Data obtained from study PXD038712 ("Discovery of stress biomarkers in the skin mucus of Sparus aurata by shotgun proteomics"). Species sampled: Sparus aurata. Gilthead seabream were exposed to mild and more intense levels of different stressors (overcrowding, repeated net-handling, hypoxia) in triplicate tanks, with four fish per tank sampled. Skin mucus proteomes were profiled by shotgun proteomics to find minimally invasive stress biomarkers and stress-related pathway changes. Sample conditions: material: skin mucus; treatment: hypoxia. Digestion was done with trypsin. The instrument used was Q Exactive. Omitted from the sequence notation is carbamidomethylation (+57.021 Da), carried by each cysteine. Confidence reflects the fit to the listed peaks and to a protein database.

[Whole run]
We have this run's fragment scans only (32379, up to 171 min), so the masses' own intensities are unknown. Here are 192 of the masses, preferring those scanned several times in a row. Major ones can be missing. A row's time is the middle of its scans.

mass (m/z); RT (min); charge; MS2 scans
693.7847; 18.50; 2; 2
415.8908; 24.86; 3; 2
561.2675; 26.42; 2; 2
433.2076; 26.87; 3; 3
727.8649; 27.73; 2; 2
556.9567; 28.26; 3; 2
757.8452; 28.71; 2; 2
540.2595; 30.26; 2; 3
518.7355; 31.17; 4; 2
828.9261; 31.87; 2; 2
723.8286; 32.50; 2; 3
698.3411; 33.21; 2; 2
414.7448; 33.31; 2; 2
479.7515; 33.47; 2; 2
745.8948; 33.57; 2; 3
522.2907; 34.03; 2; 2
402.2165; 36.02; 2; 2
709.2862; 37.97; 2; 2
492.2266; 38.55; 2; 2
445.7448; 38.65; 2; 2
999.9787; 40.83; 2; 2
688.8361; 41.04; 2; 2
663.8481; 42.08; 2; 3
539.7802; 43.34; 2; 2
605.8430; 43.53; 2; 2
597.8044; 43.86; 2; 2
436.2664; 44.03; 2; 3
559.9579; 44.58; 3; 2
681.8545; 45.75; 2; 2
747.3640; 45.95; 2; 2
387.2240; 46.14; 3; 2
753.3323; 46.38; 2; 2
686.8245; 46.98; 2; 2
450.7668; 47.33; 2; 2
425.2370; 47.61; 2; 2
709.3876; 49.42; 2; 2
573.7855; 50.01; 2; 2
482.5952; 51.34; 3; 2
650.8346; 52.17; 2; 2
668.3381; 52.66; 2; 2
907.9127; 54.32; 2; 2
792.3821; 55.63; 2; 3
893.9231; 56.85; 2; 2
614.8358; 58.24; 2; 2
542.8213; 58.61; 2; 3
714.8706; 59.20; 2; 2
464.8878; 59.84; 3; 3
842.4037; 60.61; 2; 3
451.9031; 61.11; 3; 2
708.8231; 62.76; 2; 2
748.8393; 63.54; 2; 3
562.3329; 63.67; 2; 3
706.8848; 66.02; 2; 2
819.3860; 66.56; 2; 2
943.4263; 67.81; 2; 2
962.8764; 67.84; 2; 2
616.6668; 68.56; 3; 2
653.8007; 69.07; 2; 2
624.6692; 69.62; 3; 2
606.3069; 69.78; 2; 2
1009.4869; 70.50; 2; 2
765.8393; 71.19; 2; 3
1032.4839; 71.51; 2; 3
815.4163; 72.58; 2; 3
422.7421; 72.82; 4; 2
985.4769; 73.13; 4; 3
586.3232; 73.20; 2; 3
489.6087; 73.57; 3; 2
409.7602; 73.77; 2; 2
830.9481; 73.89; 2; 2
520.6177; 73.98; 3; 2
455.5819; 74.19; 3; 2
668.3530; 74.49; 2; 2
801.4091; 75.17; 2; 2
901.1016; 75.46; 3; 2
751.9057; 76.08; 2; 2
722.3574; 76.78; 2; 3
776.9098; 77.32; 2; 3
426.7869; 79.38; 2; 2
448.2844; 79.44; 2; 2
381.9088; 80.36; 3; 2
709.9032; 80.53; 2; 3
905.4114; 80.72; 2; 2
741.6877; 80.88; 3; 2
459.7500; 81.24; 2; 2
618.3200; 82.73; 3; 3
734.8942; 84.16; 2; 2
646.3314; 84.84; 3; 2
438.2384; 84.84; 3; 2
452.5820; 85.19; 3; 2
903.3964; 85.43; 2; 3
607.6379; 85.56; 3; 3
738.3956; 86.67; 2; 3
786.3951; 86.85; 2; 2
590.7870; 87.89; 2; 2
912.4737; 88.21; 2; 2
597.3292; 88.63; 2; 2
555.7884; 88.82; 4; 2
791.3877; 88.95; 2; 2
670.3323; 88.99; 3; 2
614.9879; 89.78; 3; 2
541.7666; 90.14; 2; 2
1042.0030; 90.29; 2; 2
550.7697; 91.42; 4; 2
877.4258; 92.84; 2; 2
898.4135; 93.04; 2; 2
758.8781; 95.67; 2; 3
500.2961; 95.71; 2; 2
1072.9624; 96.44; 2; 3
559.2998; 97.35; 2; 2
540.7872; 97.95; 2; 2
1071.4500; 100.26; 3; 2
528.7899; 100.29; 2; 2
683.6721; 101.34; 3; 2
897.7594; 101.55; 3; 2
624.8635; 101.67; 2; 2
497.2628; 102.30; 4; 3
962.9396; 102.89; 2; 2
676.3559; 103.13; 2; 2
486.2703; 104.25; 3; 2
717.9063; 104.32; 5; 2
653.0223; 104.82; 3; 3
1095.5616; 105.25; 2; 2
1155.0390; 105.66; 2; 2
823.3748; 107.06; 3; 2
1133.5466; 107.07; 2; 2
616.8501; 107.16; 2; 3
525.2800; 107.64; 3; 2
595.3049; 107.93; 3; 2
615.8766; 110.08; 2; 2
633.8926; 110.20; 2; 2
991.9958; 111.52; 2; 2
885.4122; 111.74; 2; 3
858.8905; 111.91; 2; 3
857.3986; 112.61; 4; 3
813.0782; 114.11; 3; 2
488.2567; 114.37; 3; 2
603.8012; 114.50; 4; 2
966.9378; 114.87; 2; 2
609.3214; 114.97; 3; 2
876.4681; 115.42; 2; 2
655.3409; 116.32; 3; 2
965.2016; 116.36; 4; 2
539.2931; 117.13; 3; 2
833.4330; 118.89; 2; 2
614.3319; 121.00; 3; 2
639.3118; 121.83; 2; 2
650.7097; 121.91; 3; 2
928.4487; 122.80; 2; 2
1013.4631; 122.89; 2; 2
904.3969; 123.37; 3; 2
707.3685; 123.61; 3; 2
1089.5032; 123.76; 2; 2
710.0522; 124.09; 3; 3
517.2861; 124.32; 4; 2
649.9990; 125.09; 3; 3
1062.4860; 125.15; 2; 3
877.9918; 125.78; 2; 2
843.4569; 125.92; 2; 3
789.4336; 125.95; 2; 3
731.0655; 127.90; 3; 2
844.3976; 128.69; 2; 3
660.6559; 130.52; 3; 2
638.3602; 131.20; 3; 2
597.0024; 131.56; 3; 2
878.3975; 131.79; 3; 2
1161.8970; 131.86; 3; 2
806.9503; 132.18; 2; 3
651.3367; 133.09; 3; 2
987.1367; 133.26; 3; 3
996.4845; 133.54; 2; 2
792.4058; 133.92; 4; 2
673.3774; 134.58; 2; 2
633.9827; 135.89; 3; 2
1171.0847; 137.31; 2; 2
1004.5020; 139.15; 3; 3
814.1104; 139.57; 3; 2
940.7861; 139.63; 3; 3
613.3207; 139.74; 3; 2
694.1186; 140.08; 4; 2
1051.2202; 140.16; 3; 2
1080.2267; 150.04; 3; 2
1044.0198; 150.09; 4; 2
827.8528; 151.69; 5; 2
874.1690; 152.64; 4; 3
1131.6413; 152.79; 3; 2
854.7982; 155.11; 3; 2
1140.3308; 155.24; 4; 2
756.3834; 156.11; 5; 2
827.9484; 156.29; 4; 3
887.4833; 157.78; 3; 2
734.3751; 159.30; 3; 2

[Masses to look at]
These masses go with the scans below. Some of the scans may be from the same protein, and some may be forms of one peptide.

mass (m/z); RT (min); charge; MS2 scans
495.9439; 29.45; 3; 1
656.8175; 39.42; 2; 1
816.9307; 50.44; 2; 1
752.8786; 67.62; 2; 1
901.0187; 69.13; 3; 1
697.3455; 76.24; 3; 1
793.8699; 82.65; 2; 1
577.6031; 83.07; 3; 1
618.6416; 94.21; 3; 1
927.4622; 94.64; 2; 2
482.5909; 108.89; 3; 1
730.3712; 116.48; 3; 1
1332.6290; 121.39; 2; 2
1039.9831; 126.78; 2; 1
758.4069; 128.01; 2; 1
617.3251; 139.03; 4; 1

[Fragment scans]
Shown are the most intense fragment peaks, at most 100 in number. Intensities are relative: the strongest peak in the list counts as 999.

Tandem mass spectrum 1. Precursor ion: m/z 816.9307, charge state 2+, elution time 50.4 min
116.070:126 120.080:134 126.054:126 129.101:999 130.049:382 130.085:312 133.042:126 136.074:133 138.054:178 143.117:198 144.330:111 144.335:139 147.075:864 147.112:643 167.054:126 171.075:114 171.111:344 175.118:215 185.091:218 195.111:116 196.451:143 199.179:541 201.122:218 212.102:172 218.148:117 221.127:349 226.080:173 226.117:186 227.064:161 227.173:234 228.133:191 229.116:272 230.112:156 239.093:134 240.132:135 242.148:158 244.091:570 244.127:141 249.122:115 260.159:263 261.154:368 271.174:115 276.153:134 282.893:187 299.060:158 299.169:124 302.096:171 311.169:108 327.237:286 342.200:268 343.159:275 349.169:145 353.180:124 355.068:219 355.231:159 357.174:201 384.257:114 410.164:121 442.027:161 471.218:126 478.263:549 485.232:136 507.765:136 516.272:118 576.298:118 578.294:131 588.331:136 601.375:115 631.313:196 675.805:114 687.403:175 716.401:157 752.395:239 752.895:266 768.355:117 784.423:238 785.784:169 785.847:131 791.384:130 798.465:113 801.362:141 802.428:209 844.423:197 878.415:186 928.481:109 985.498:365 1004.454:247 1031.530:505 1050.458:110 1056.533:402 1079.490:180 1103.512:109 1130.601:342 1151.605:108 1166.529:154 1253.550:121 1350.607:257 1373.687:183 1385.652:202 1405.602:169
Likeliest peptide: KVVSSSVDTQVQDIQ
Probability correct: 99%
Source protein: Keratin 99 (LOC115581206, A0A671TU92) (or a close relative)
Peak assignments:
  130.05 y1-NH3+
  147.08 y1+
  242.15 y2-H2O+
  260.16 y2+
  327.24 b3+
  357.17 y3-H2O+
  485.23 y4-H2O+
  516.27 b10++
  588.33 b6+
  687.40 b7+
  784.42 b8-H2O+
  802.43 b8+
  1031.53 b10+
  1130.60 b11+
  1373.69 b13+

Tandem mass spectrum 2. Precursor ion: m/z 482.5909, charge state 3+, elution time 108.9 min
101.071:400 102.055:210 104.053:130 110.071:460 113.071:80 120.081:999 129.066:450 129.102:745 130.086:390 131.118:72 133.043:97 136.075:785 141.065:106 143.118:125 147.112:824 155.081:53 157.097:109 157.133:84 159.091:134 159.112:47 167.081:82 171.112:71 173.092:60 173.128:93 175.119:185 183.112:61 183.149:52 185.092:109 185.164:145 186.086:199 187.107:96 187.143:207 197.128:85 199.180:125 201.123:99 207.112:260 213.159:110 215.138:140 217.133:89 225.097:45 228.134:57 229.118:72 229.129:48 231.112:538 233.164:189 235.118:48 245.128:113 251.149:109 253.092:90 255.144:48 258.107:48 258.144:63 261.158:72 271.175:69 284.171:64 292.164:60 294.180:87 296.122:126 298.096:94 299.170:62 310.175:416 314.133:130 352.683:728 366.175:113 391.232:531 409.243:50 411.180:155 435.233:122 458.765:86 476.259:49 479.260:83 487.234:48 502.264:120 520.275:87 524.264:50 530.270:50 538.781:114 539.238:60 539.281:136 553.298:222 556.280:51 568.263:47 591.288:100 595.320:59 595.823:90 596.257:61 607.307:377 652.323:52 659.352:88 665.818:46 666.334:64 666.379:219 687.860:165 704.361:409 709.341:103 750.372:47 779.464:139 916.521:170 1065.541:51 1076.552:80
Likeliest peptide: AGGALCHILGSVYK
Probability correct: 99%
Source protein: SWI/SNF related, matrix associated, actin dependent regulator of chromatin subfamily c member 2 (smarcc1a, A0A671UVZ3)
Peak assignments:
  101.07 a2+
  110.07 H immonium
  129.07 b2+
  129.10 y1-H2O+
  130.09 y1-NH3+
  133.04 C(cam) immonium
  136.08 Y immonium
  147.11 y1+
  186.09 b3+
  258.14 internal LGS
  292.16 y2-H2O+
  299.17 internal GGAL
  310.18 y2+
  391.23 y3-H2O+
  409.24 y3+
  411.18 internal LCH
  458.77 y8++
  524.26 internal LCHI
  530.27 y9-NH3++
  538.78 y9++
  539.28 y9++ M+1
  553.30 y5+
  595.32 y10++
  659.35 y12++
  666.38 y6+
  687.86 y13++
  779.46 y7+
  916.52 y8+
  1076.55 y9+

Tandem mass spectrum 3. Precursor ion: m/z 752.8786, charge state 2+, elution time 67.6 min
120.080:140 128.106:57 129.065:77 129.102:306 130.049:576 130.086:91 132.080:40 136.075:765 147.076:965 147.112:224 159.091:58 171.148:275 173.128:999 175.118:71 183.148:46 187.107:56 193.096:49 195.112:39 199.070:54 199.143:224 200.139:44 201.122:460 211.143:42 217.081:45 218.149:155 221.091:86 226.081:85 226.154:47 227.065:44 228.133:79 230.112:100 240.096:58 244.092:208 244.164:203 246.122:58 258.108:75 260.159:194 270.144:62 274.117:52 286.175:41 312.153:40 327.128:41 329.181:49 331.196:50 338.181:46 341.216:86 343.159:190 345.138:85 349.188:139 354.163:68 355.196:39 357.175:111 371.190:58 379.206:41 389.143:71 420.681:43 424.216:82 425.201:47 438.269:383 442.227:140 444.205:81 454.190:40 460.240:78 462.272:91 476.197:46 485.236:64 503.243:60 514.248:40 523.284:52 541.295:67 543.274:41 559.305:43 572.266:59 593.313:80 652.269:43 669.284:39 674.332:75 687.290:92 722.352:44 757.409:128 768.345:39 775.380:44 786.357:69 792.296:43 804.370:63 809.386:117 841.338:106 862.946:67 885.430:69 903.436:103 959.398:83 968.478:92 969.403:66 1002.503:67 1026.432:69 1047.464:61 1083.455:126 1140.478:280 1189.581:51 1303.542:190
Relative to scan 1, this peptide measures about 128.10 Da lighter. The peaks in common include that scan's y1+ and y2+. Shifted by that mass: scan 1's b7+ to 559.31 (b6+ here), b8+ to 674.33 (b7+ here), b10+ to 903.44 (b9+ here), b11+ to 1002.50 (b10+ here).
Likeliest peptide: VVSSSVDTQVQDIQ
Probability correct: 99%
Source protein: Keratin 99 (LOC115581206, A0A671TU92) (or a close relative)
Peak assignments:
  129.07 y1-H2O+
  130.05 y1-NH3+
  147.08 y1+
  171.15 a2+
  199.14 b2+
  260.16 y2+
  286.18 b3+
  327.13 internal DTQ-H2O
  329.18 internal TQV
  343.16 internal VQD
  345.14 internal DTQ
  355.20 b4-H2O+
  357.18 y3-H2O+
  442.23 b5-H2O+
  444.21 internal VDTQ
  460.24 b5+
  485.24 y4-H2O+
  503.24 y4+
  541.30 b6-H2O+
  559.31 b6+
  674.33 b7+
  775.38 b8+
  885.43 b9-H2O+
  903.44 b9+
  1002.50 b10+
Another precursor seems to contribute: TVYGGGCSEMLMAK, charge 2, m/z 752.33; its peaks: y1+ 147.11, b2+ 201.12, y2+ 218.15, y3+ 349.19, y4+ 462.27, y5+ 593.31, y6+ 722.35, y7+ 809.39, y9+ 1026.43, y10+ 1083.46, y11+ 1140.48, y12+ 1303.54

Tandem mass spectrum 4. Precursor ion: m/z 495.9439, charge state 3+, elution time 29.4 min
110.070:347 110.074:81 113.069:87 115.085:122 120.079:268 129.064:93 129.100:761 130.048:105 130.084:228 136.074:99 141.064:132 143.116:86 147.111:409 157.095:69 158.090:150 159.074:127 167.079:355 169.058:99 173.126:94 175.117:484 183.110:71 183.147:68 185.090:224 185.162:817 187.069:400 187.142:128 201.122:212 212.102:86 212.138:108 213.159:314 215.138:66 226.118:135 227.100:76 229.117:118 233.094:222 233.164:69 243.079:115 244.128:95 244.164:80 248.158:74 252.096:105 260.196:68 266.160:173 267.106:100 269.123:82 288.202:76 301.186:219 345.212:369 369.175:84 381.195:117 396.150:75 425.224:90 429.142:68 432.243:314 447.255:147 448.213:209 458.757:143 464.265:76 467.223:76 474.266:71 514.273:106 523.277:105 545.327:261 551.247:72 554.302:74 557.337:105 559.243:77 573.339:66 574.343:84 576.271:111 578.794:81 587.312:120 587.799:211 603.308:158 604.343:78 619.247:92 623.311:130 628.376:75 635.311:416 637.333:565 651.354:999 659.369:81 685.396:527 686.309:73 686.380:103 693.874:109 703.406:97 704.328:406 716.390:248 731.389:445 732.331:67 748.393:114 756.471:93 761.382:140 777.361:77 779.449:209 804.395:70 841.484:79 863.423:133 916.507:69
Likeliest peptide: VIVEEHKPHIER
Probability correct: 99%
Source protein: Keratin 99 (LOC115581206, A0A671TU92) (or a close relative)
Peak assignments:
  110.07 H immonium
  158.09 y1-NH3+
  175.12 y1+
  185.16 a2+
  213.16 b2+
  396.15 internal EEH
  425.22 y10+++
  458.76 y7++
  514.27 y8-H2O++
  523.28 y8++
  554.30 y4+
  578.79 y9-H2O++
  587.80 y9++
  637.33 y10++
  651.35 y5+
  693.87 y11++
  779.45 y6+
  916.51 y7+

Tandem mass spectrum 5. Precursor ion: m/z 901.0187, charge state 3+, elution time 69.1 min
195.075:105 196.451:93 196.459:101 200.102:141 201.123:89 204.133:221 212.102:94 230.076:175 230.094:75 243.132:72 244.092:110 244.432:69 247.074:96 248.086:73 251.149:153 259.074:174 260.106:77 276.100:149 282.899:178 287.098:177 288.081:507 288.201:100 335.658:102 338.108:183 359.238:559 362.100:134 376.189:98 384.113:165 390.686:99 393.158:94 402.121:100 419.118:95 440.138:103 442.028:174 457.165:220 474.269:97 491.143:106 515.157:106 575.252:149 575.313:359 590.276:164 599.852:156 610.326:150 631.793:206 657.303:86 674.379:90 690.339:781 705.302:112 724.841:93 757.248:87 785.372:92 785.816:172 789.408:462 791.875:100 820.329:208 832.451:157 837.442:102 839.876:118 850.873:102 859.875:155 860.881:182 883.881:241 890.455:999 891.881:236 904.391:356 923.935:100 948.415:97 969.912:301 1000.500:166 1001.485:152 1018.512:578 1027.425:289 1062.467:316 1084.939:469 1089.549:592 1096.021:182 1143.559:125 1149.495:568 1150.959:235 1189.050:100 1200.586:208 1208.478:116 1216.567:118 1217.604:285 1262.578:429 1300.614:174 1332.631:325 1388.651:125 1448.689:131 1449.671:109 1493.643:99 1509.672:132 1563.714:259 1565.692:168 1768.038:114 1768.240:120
Likeliest peptide: GGN(+0.98)GDMDDMEDDSVLSGGKDDEEQGK
Probability correct: 95%
Source protein: SWI/SNF related, matrix associated, actin dependent regulator of chromatin subfamily c member 2 (smarcc1a, A0A671UVZ3)
Peak assignments:
  204.13 y2+
  230.08 b3+
  287.10 b4+
  288.08 internal N(+0.98)GD
  362.10 internal DMD
  384.11 b5-H2O+
  402.12 b5+
  491.14 internal DDME
  515.16 b6-H2O+
  575.25 y11++
  590.28 y5+
  631.79 y12++
  705.30 y6+
  724.84 y14++
  820.33 y7+
  839.88 y16++
  904.39 y17++
  948.42 y8+
  969.91 y18++
  1027.43 y19++
  1062.47 y10+
  1084.94 y20++
  1149.50 y11+
  1262.58 y12+
  1448.69 y14+
  1563.71 y15+

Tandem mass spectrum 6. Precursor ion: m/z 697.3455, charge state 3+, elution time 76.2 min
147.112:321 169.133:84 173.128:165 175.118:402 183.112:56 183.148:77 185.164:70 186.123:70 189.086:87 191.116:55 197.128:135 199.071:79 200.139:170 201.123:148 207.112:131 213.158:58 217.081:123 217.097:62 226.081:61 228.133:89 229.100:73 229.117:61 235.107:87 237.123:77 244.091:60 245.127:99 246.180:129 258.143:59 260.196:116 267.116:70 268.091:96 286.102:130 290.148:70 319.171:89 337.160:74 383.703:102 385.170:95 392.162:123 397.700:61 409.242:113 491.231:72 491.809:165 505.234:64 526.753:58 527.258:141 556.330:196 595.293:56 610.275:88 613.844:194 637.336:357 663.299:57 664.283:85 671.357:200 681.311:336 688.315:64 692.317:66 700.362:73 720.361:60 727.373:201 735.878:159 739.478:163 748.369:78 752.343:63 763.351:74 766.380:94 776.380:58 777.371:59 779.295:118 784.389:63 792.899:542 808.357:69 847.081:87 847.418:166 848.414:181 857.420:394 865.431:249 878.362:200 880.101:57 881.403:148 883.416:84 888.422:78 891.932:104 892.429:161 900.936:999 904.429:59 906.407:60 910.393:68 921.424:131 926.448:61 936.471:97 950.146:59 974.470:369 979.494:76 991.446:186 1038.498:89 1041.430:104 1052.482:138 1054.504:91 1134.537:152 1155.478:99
Likeliest peptide: AAFSENEDDESRPAVALIR
Probability correct: 99%
Source protein: E3 ubiquitin-protein ligase (HECTD1, A0A671UDV7)
Peak assignments:
  175.12 y1+
  290.15 b3+
  491.81 y9++
  556.33 y10++
  613.84 y11++
  671.36 y12++
  735.88 y13++
  739.48 y7+
  784.39 y14-NH3++
  792.90 y14++
  848.41 y15-H2O++
  857.42 y15++
  891.93 y16-H2O++
  892.43 y16-NH3++
  900.94 y16++
  974.47 y17++
Another precursor seems to contribute: QAHLCALAANCDEPMYVK, charge 3, m/z 697.65; its peaks: y1+ 147.11, y2+ 246.18, b3+ 337.16, y3+ 409.24, b5+ 610.28, y5+ 637.34, b6+ 681.31, y6+ 766.38, b8+ 865.43, y7+ 881.40, b9+ 936.47, y8+ 1041.43, y9+ 1155.48

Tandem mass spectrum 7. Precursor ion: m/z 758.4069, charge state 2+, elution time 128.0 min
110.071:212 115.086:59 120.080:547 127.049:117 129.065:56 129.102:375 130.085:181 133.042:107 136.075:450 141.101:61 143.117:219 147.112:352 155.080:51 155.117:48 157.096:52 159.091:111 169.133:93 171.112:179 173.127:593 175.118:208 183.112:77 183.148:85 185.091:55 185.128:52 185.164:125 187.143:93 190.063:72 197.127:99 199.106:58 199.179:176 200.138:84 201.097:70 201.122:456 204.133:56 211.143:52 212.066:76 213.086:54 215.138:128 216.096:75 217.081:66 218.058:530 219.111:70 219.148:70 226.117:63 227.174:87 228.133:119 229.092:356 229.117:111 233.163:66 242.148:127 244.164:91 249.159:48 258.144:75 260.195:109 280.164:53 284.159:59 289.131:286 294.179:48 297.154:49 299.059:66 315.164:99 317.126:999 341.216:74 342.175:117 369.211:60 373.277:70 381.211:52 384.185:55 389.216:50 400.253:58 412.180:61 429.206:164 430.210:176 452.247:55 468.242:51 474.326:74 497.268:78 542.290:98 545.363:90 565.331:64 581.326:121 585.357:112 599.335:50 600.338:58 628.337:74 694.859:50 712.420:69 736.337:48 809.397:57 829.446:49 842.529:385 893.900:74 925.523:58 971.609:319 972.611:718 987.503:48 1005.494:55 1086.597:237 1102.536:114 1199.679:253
Likeliest peptide: CGVLDEPSIATILK
Probability correct: 99%
Source protein: non-specific serine/threonine protein kinase (oxsr1, A0A671YA20)
Peak assignments:
  129.10 y1-H2O+
  130.09 y1-NH3+
  133.04 a1+
  147.11 y1+
  190.06 a2+
  218.06 b2+
  260.20 y2+
  289.13 a3+
  317.13 b3+
  369.21 internal PSIA
  373.28 y3+
  430.21 b4+
  474.33 y4+
  545.36 y5+
  600.34 y11++
  842.53 y8+
  1086.60 y10+
  1199.68 y11+
Another precursor seems to contribute: TVNNIPTISSIILK, charge 2, m/z 756.95; its peaks: b2+ 201.12, b3+ 315.16, b4+ 429.21, b5+ 542.29, y9+ 971.61

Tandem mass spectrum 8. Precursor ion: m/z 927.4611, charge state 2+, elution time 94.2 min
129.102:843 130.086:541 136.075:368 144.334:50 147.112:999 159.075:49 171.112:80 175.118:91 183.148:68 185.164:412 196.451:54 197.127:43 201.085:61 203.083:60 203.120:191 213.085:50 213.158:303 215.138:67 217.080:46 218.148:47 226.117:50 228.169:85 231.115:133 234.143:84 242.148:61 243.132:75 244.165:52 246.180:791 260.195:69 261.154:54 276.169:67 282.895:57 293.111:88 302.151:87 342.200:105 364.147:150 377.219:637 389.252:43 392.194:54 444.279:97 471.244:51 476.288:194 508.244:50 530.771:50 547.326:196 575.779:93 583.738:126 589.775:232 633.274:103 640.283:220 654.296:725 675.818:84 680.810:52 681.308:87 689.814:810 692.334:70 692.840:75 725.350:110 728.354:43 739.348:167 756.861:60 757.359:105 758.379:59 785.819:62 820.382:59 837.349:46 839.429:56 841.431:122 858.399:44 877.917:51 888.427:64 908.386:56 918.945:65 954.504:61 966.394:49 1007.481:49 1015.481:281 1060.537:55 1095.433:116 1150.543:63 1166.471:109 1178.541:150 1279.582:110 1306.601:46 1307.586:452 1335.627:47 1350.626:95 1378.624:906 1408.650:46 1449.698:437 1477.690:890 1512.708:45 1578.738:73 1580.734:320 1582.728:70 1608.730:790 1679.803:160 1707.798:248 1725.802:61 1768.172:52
Likeliest peptide: VLEEMREQYEAVMVK
Probability correct: 99%
Source protein: Keratin 99 (LOC115581206, A0A671TU92) (or a close relative)
Peak assignments:
  129.10 y1-H2O+
  130.09 y1-NH3+
  136.08 Y immonium
  147.11 y1+
  171.11 internal AV
  185.16 a2+
  201.09 internal EA
  203.12 internal VM-CO
  213.16 b2+
  215.14 internal LE-CO
  228.17 y2-H2O+
  231.12 internal VM
  243.13 internal LE
  246.18 y2+
  293.11 internal YE
  302.15 internal AVM
  342.20 b3+
  364.15 internal YEA
  377.22 y3+
  471.24 b4+
  476.29 y4+
  508.24 b8++
  547.33 y5+
  589.78 b9++
  654.30 b10++
  680.81 b11-H2O++
  681.31 b11-H2O++ M+1
  689.81 b11++
  692.33 y11++
  692.84 y11++ M+1
  739.35 b12++
  756.86 y12++
  757.36 y12++ M+1
  758.38 b6+
  839.43 y7+
  877.92 y14++
  918.95 prec-NH3++
  1015.48 b8+
  1150.54 a9+
  1178.54 b9+
  1279.58 a10+
  1307.59 b10+
  1350.63 a11+
  1378.62 b11+
  1449.70 a12+
  1477.69 b12+
  1512.71 y12+
  1580.73 a13+
  1608.73 b13+
  1679.80 a14+
  1707.80 b14+

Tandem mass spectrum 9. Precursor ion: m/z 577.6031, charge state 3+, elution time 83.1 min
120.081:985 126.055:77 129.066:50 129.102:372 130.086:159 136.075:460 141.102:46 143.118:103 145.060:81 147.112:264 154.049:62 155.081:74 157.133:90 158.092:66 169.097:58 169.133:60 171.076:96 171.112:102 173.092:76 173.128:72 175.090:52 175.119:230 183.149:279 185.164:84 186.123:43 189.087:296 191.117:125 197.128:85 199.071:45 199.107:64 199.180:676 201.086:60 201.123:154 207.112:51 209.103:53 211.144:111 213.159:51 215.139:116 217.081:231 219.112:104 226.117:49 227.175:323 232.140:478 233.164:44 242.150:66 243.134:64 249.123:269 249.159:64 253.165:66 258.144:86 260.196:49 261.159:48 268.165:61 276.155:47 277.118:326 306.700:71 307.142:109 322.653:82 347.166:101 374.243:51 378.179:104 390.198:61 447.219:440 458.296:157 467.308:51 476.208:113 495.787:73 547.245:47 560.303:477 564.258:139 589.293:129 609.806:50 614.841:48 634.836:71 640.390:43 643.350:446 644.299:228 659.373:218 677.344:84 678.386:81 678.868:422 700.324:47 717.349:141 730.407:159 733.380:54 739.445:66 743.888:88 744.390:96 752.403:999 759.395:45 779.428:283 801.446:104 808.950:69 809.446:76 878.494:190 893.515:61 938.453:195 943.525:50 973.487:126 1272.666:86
Likeliest peptide: SGSFGDYSEAAVIGNEK
Probability correct: 99%
Source protein: Keratin 99 (LOC115581206, A0A671TU92) (or a close relative)
Peak assignments:
  120.08 F immonium
  129.10 y1-H2O+
  130.09 y1-NH3+
  136.08 Y immonium
  145.06 b2+
  147.11 y1+
  242.15 internal AAV
  258.14 y2-H2O+
  276.16 y2+
  390.20 y3+
  447.22 y4+
  560.30 y5+
  659.37 y6+
  730.41 y7+
  801.45 y8+

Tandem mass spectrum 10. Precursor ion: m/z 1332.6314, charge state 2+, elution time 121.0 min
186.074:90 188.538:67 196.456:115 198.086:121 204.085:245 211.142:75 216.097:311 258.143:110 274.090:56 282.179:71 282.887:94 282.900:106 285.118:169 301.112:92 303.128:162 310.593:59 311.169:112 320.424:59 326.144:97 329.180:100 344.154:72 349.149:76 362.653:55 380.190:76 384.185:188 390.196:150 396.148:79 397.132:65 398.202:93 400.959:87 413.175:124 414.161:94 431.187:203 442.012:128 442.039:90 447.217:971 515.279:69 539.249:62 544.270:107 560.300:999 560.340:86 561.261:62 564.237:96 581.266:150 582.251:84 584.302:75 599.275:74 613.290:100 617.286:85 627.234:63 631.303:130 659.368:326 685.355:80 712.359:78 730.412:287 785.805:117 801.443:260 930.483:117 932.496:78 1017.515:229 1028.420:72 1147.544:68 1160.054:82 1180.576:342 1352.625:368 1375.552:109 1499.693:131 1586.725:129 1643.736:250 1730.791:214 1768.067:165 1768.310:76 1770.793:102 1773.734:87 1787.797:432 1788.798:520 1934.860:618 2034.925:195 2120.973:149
Relative to scan 9, this peptide measures about 933.46 Da heavier. Recurring here: that scan's y3+, y4+, y5+, y6+, y7+ and y8+.
Likeliest peptide: ISQSQSVFGSGSFGDYSEAAVIGNEK
Probability correct: 99%
Source protein: Keratin 99 (LOC115581206, A0A671TU92) (or a close relative)
Peak assignments:
  198.09 internal SQ-H2O
  216.10 internal SQ
  258.14 y2-H2O+
  285.12 internal SQS-H2O
  301.11 internal GNE
  303.13 internal SQS
  311.17 b3-H2O+
  326.14 internal QSQ-H2O
  329.18 b3+
  344.15 internal QSQ
  349.15 internal FGSG
  390.20 y3+
  398.20 b4-H2O+
  431.19 internal SQSQ
  447.22 y4+
  544.27 b5+
  560.30 y5+
  613.29 b6-H2O+
  631.30 b6+
  659.37 y6+
  712.36 b7-H2O+
  730.41 y7+
  801.44 y8+
  930.48 y9+
  1017.52 y10+
  1180.58 y11+
  1352.63 y13+
  1499.69 y14+
  1586.73 y15+
  1643.74 y16+
  1730.79 y17+
  1787.80 y18+
  1788.80 y18+ M+1
  2120.97 y21+

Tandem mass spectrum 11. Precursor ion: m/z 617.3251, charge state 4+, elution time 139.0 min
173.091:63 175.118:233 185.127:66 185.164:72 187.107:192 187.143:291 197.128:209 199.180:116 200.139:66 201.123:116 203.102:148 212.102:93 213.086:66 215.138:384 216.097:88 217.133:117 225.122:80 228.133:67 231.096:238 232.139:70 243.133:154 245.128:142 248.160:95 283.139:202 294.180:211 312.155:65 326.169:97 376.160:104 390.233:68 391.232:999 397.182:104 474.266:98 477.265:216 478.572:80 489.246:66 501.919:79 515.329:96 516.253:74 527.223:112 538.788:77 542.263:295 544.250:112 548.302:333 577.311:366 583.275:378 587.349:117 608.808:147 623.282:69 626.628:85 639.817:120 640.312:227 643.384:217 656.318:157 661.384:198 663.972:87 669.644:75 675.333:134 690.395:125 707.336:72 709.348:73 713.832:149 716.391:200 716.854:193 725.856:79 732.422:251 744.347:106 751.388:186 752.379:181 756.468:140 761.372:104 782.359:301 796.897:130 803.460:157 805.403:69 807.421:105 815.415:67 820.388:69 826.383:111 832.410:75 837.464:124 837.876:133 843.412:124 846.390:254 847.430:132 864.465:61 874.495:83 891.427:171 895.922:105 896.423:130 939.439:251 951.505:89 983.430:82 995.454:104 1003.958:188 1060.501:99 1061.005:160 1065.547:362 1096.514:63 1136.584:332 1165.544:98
Likeliest peptide: KLEHDIEEGNIATAAAAALASAATK
Probability correct: 99%
Source protein: SWI/SNF related, matrix associated, actin dependent regulator of chromatin subfamily c member 2 (smarcc1a, A0A671UVZ3)
Peak assignments:
  187.11 y4-NH3++
  248.16 y2+
  390.23 y4+
  477.27 y5+
  548.30 y6+
  583.28 b10++
  639.82 b11++
  661.38 y7+
  675.33 b12++
  716.85 b13-H2O++
  725.86 b13++
  732.42 y8+
  752.38 b14-H2O++
  761.37 b14++
  796.90 b15++
  803.46 y9+
  832.41 b16++
  847.43 b7-H2O+
  874.50 y10+
  1065.55 b22-H2O++
  1165.54 b10+

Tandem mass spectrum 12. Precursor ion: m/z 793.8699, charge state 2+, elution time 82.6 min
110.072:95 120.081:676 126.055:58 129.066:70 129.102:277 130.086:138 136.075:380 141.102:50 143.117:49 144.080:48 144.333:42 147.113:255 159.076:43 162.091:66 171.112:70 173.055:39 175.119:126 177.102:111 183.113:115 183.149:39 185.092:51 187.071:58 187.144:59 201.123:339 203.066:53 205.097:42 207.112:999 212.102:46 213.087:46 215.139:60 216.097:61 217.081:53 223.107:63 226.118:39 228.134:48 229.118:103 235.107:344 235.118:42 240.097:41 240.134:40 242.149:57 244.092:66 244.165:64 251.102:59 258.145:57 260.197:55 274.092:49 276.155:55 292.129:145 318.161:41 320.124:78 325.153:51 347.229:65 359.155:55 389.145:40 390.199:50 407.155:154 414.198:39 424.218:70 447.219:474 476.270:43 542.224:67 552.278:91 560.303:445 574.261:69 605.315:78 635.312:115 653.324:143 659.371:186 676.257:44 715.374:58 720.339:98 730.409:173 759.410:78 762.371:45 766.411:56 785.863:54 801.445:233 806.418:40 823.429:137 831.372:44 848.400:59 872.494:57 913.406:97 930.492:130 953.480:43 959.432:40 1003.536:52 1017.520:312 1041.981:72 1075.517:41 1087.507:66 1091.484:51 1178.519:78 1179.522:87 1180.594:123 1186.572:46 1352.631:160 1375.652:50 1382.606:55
Compared with scan 9, the neutral mass is about 144.06 Da lighter. Shared peaks include that scan's y1+, y2+, y3+, y4+, y5+, y6+, y7+ and y8+.
Likeliest peptide: SFGDYSEAAVIGNEK
Probability correct: 99%
Source protein: Keratin 99 (LOC115581206, A0A671TU92) (or a close relative)
Peak assignments:
  120.08 F immonium
  129.10 y1-H2O+
  130.09 y1-NH3+
  136.08 Y immonium
  143.12 internal AV-CO
  147.11 y1+
  171.11 internal AV
  173.06 internal GD
  177.10 internal FG-CO
  205.10 internal FG
  207.11 a2+
  216.10 internal NE-CO
  217.08 internal SE
  223.11 internal YS-CO
  235.11 b2+
  242.15 internal AAV
  244.09 internal NE
  251.10 internal YS
  258.15 y2-H2O+
  276.16 y2+
  292.13 b3+
  320.12 internal FGD
  359.16 internal SEAA
  389.15 b4-H2O+
  390.20 y3+
  407.16 b4+
  414.20 internal IGNE
  447.22 y4+
  560.30 y5+
  659.37 y6+
  730.41 y7+
  801.45 y8+
  930.49 y9+
  1017.52 y10+
  1179.52 b12-H2O+
  1352.63 y13+

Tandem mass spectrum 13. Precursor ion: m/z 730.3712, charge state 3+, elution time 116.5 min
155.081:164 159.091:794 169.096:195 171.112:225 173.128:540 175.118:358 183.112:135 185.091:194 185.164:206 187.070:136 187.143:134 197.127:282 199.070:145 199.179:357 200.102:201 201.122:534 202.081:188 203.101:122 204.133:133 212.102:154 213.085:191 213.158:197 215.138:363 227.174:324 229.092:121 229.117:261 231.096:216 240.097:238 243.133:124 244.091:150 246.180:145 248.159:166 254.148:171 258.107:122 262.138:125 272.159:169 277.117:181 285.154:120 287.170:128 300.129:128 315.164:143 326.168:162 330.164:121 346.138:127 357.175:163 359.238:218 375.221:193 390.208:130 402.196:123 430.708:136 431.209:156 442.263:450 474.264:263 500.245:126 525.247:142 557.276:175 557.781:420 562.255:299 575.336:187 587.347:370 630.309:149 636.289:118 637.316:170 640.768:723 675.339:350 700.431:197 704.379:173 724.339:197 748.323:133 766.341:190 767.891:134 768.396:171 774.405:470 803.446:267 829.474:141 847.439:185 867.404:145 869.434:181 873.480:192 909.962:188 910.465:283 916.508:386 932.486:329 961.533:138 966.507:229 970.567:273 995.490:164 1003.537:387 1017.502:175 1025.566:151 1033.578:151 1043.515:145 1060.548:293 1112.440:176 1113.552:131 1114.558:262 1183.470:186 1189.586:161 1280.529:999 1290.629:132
Likeliest peptide: SGGLSPSSLSANQSSEILDIAR
Probability correct: 99%
Source protein: E3 ubiquitin-protein ligase (HECTD1, A0A671UDV7)
Peak assignments:
  175.12 y1+
  202.08 b3+
  287.17 a4+
  315.16 b4+
  359.24 y3+
  402.20 b5+
  474.26 y4+
  557.78 y10-NH3++
  587.35 y5+
  700.43 y6+
  829.47 y7+
  916.51 y8+
  1003.54 y9+
  1114.56 y10-NH3+
Another precursor seems to contribute: GLTEQEVESILDK, charge 2, m/z 730.88; its peaks: b2+ 171.11, y2+ 262.14, b3+ 272.16, y3+ 375.22, y5+ 575.34, y6+ 704.38, y7+ 803.45, y8+ 932.49, y9+ 1060.55, y10+ 1189.59, y11+ 1290.63

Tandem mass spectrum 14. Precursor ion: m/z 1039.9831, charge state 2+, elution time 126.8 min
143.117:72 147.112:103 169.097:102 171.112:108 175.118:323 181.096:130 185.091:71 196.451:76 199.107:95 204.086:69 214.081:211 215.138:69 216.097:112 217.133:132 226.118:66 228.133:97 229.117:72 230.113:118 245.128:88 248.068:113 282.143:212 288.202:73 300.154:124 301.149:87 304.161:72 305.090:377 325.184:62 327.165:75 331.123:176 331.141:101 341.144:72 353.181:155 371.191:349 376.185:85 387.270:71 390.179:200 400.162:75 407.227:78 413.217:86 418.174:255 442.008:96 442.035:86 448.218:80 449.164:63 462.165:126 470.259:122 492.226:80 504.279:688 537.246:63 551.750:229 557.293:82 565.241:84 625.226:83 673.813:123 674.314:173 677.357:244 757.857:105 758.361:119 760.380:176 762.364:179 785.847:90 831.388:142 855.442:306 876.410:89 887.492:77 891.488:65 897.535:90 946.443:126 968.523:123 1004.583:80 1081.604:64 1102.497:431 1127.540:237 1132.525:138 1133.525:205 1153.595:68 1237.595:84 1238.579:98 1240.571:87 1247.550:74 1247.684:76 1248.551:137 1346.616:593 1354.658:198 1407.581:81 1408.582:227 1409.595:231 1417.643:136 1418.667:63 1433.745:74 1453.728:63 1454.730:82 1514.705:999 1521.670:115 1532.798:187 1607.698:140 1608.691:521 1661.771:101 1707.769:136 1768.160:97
Likeliest peptide: SCGLFPAPFPQDSEELER
Probability correct: 99%
Source protein: E3 ubiquitin-protein ligase (HECTD1, A0A671UDV7)
Peak assignments:
  175.12 y1+
  248.07 b2+
  304.16 y2+
  305.09 b3+
  331.12 internal QDS
  331.14 internal CGL
  341.14 internal PQD
  390.18 a4+
  400.16 b4-H2O+
  413.22 internal FPAP
  418.17 b4+
  537.25 a5+
  551.75 y9++
  565.24 b5+
  673.81 y11++
  674.31 y11++ M+1
  757.86 y13++
  758.36 y13++ M+1
  762.36 y6+
  831.39 y14++
  1102.50 y9+
  1346.62 y11+
  1417.64 y12+
  1514.71 y13+
  1661.77 y14+

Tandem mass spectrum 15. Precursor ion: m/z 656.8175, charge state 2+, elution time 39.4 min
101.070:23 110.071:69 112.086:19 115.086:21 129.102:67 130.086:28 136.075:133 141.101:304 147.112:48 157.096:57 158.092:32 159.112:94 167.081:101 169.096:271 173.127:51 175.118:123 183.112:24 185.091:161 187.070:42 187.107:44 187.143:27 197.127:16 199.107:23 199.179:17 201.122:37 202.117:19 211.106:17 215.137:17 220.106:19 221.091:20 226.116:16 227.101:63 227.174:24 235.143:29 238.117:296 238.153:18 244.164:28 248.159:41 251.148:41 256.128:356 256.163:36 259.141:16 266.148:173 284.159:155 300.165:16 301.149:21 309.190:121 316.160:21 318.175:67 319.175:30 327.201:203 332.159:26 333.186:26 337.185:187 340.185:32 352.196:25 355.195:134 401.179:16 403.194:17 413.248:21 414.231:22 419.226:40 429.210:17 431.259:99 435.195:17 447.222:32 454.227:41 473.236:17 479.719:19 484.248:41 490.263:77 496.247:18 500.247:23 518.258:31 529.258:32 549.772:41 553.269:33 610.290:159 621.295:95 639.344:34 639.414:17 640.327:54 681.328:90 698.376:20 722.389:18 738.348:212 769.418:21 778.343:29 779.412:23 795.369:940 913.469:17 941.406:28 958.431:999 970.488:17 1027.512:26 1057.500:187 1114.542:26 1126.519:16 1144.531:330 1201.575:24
Likeliest peptide: APSVYGGAGGYGTR
Probability correct: 99%
Source protein: Keratin 99 (LOC115581206, A0A671TU92) (or a close relative)
Peak assignments:
  112.09 R-NH3 immonium
  136.08 Y immonium
  141.10 a2+
  157.10 internal PS-CO
  158.09 y1-NH3+
  159.11 internal SV-CO
  167.08 internal PS-H2O
  169.10 b2+
  175.12 y1+
  185.09 internal PS
  187.11 internal SV
  221.09 internal YG
  238.12 b3-H2O+
  256.13 b3+
  259.14 y2-NH3+
  266.15 internal PSV-H2O
  284.16 internal PSV
  316.16 y3-NH3+
  327.20 a4+
  332.16 y7-H2O++
  333.19 y3+
  337.19 b4-H2O+
  355.20 b4+
  447.22 internal PSVY
  479.72 y10++
  490.26 a5+
  496.25 y4+
  500.25 b5-H2O+
  518.26 b5+
  529.26 y11++
  553.27 y5+
  610.29 y6+
  621.30 y13++
  681.33 y7+
  738.35 y8+
  778.34 y9-NH3+
  795.37 y9+
  941.41 y10-NH3+
  958.43 y10+
  1057.50 y11+
  1126.52 y12-H2O+
  1144.53 y12+

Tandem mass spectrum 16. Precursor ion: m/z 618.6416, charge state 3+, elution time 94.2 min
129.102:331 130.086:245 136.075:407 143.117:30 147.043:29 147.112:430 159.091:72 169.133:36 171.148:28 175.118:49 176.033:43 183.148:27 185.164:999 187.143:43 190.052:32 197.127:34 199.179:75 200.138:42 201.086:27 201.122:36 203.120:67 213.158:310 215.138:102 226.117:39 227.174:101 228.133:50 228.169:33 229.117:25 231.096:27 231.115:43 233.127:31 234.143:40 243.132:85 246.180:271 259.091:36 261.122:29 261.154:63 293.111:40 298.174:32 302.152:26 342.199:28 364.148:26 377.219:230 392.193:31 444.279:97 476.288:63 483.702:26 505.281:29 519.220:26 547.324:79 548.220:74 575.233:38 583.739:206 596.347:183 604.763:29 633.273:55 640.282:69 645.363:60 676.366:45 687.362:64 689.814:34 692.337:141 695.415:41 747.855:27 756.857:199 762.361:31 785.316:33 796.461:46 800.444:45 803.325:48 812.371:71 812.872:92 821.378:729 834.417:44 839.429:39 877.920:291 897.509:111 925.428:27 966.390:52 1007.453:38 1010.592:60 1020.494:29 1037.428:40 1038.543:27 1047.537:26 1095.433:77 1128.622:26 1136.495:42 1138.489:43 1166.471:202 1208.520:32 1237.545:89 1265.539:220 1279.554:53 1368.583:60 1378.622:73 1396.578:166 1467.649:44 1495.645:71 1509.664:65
The same neutral mass as scan 8, at another charge and at about the same time. Shared peaks include that scan's y2+, y3+, y4+, y5+, y7+, y11++, y12++ and y14++.
Likeliest peptide: VLEEMREQYEAVMVK
Probability correct: 99%
Source protein: Keratin 99 (LOC115581206, A0A671TU92) (or a close relative)
Peak assignments:
  129.10 y1-H2O+
  130.09 y1-NH3+
  136.08 Y immonium
  147.11 y1+
  185.16 a2+
  201.09 internal EA
  203.12 internal VM-CO
  213.16 b2+
  215.14 internal LE-CO
  228.17 y2-H2O+
  231.10 internal EE-CO
  231.12 internal VM
  243.13 internal LE
  246.18 y2+
  259.09 internal EE
  293.11 internal YE
  302.15 internal AVM
  342.20 b3+
  364.15 internal YEA
  377.22 y3+
  476.29 y4+
  547.32 y5+
  676.37 y6+
  689.81 b11++
  692.34 y11++
  747.86 y12-H2O++
  756.86 y12++
  812.37 y13-H2O++
  812.87 y13-NH3++
  821.38 y13++
  839.43 y7+
  877.92 y14++
  1378.62 b11+

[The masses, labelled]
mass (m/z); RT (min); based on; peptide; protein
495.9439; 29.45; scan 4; VIVEEHKPHIER; Keratin 99 (A0A671TU92) (or a close relative)
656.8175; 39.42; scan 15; APSVYGGAGGYGTR; Keratin 99 (A0A671TU92) (or a close relative)
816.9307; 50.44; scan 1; KVVSSSVDTQVQDIQ; Keratin 99 (A0A671TU92) (or a close relative)
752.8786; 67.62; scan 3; VVSSSVDTQVQDIQ; Keratin 99 (A0A671TU92) (or a close relative)
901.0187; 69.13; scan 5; GGN(+0.98)GDMDDMEDDSVLSGGKDDEEQGK; smarcc1a
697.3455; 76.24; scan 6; AAFSENEDDESRPAVALIR; HECTD1
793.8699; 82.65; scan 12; SFGDYSEAAVIGNEK; Keratin 99 (A0A671TU92) (or a close relative)
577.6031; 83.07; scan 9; SGSFGDYSEAAVIGNEK; Keratin 99 (A0A671TU92) (or a close relative)
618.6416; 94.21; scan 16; VLEEMREQYEAVMVK; Keratin 99 (A0A671TU92) (or a close relative)
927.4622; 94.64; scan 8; VLEEMREQYEAVMVK; Keratin 99 (A0A671TU92) (or a close relative)
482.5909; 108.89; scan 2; AGGALCHILGSVYK; smarcc1a
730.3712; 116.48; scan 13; SGGLSPSSLSANQSSEILDIAR; HECTD1
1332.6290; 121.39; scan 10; ISQSQSVFGSGSFGDYSEAAVIGNEK; Keratin 99 (A0A671TU92) (or a close relative)
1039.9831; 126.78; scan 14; SCGLFPAPFPQDSEELER; HECTD1
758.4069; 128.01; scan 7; CGVLDEPSIATILK; oxsr1
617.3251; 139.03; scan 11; KLEHDIEEGNIATAAAAALASAATK; smarcc1a

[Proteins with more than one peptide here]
- Scans 1, 3, 4, 8, 9, 10, 12, 15 and 16: 8 peptides of Keratin 99 (LOC115581206, A0A671TU92). These scans cover residues 129-168, 335-349, 486-497 and 510-524 of its 524 residues.
- Scans 2, 5 and 11: 3 peptides of SWI/SNF related, matrix associated, actin dependent regulator of chromatin subfamily c member 2 (smarcc1a, A0A671UVZ3). These scans cover residues 111-124, 398-423 and 872-896 of its 1138 residues.
- Scans 6, 13 and 14: 3 peptides of E3 ubiquitin-protein ligase (HECTD1, A0A671UDV7). These scans cover residues 948-966, 1915-1936 and 2179-2196 of its 2578 residues.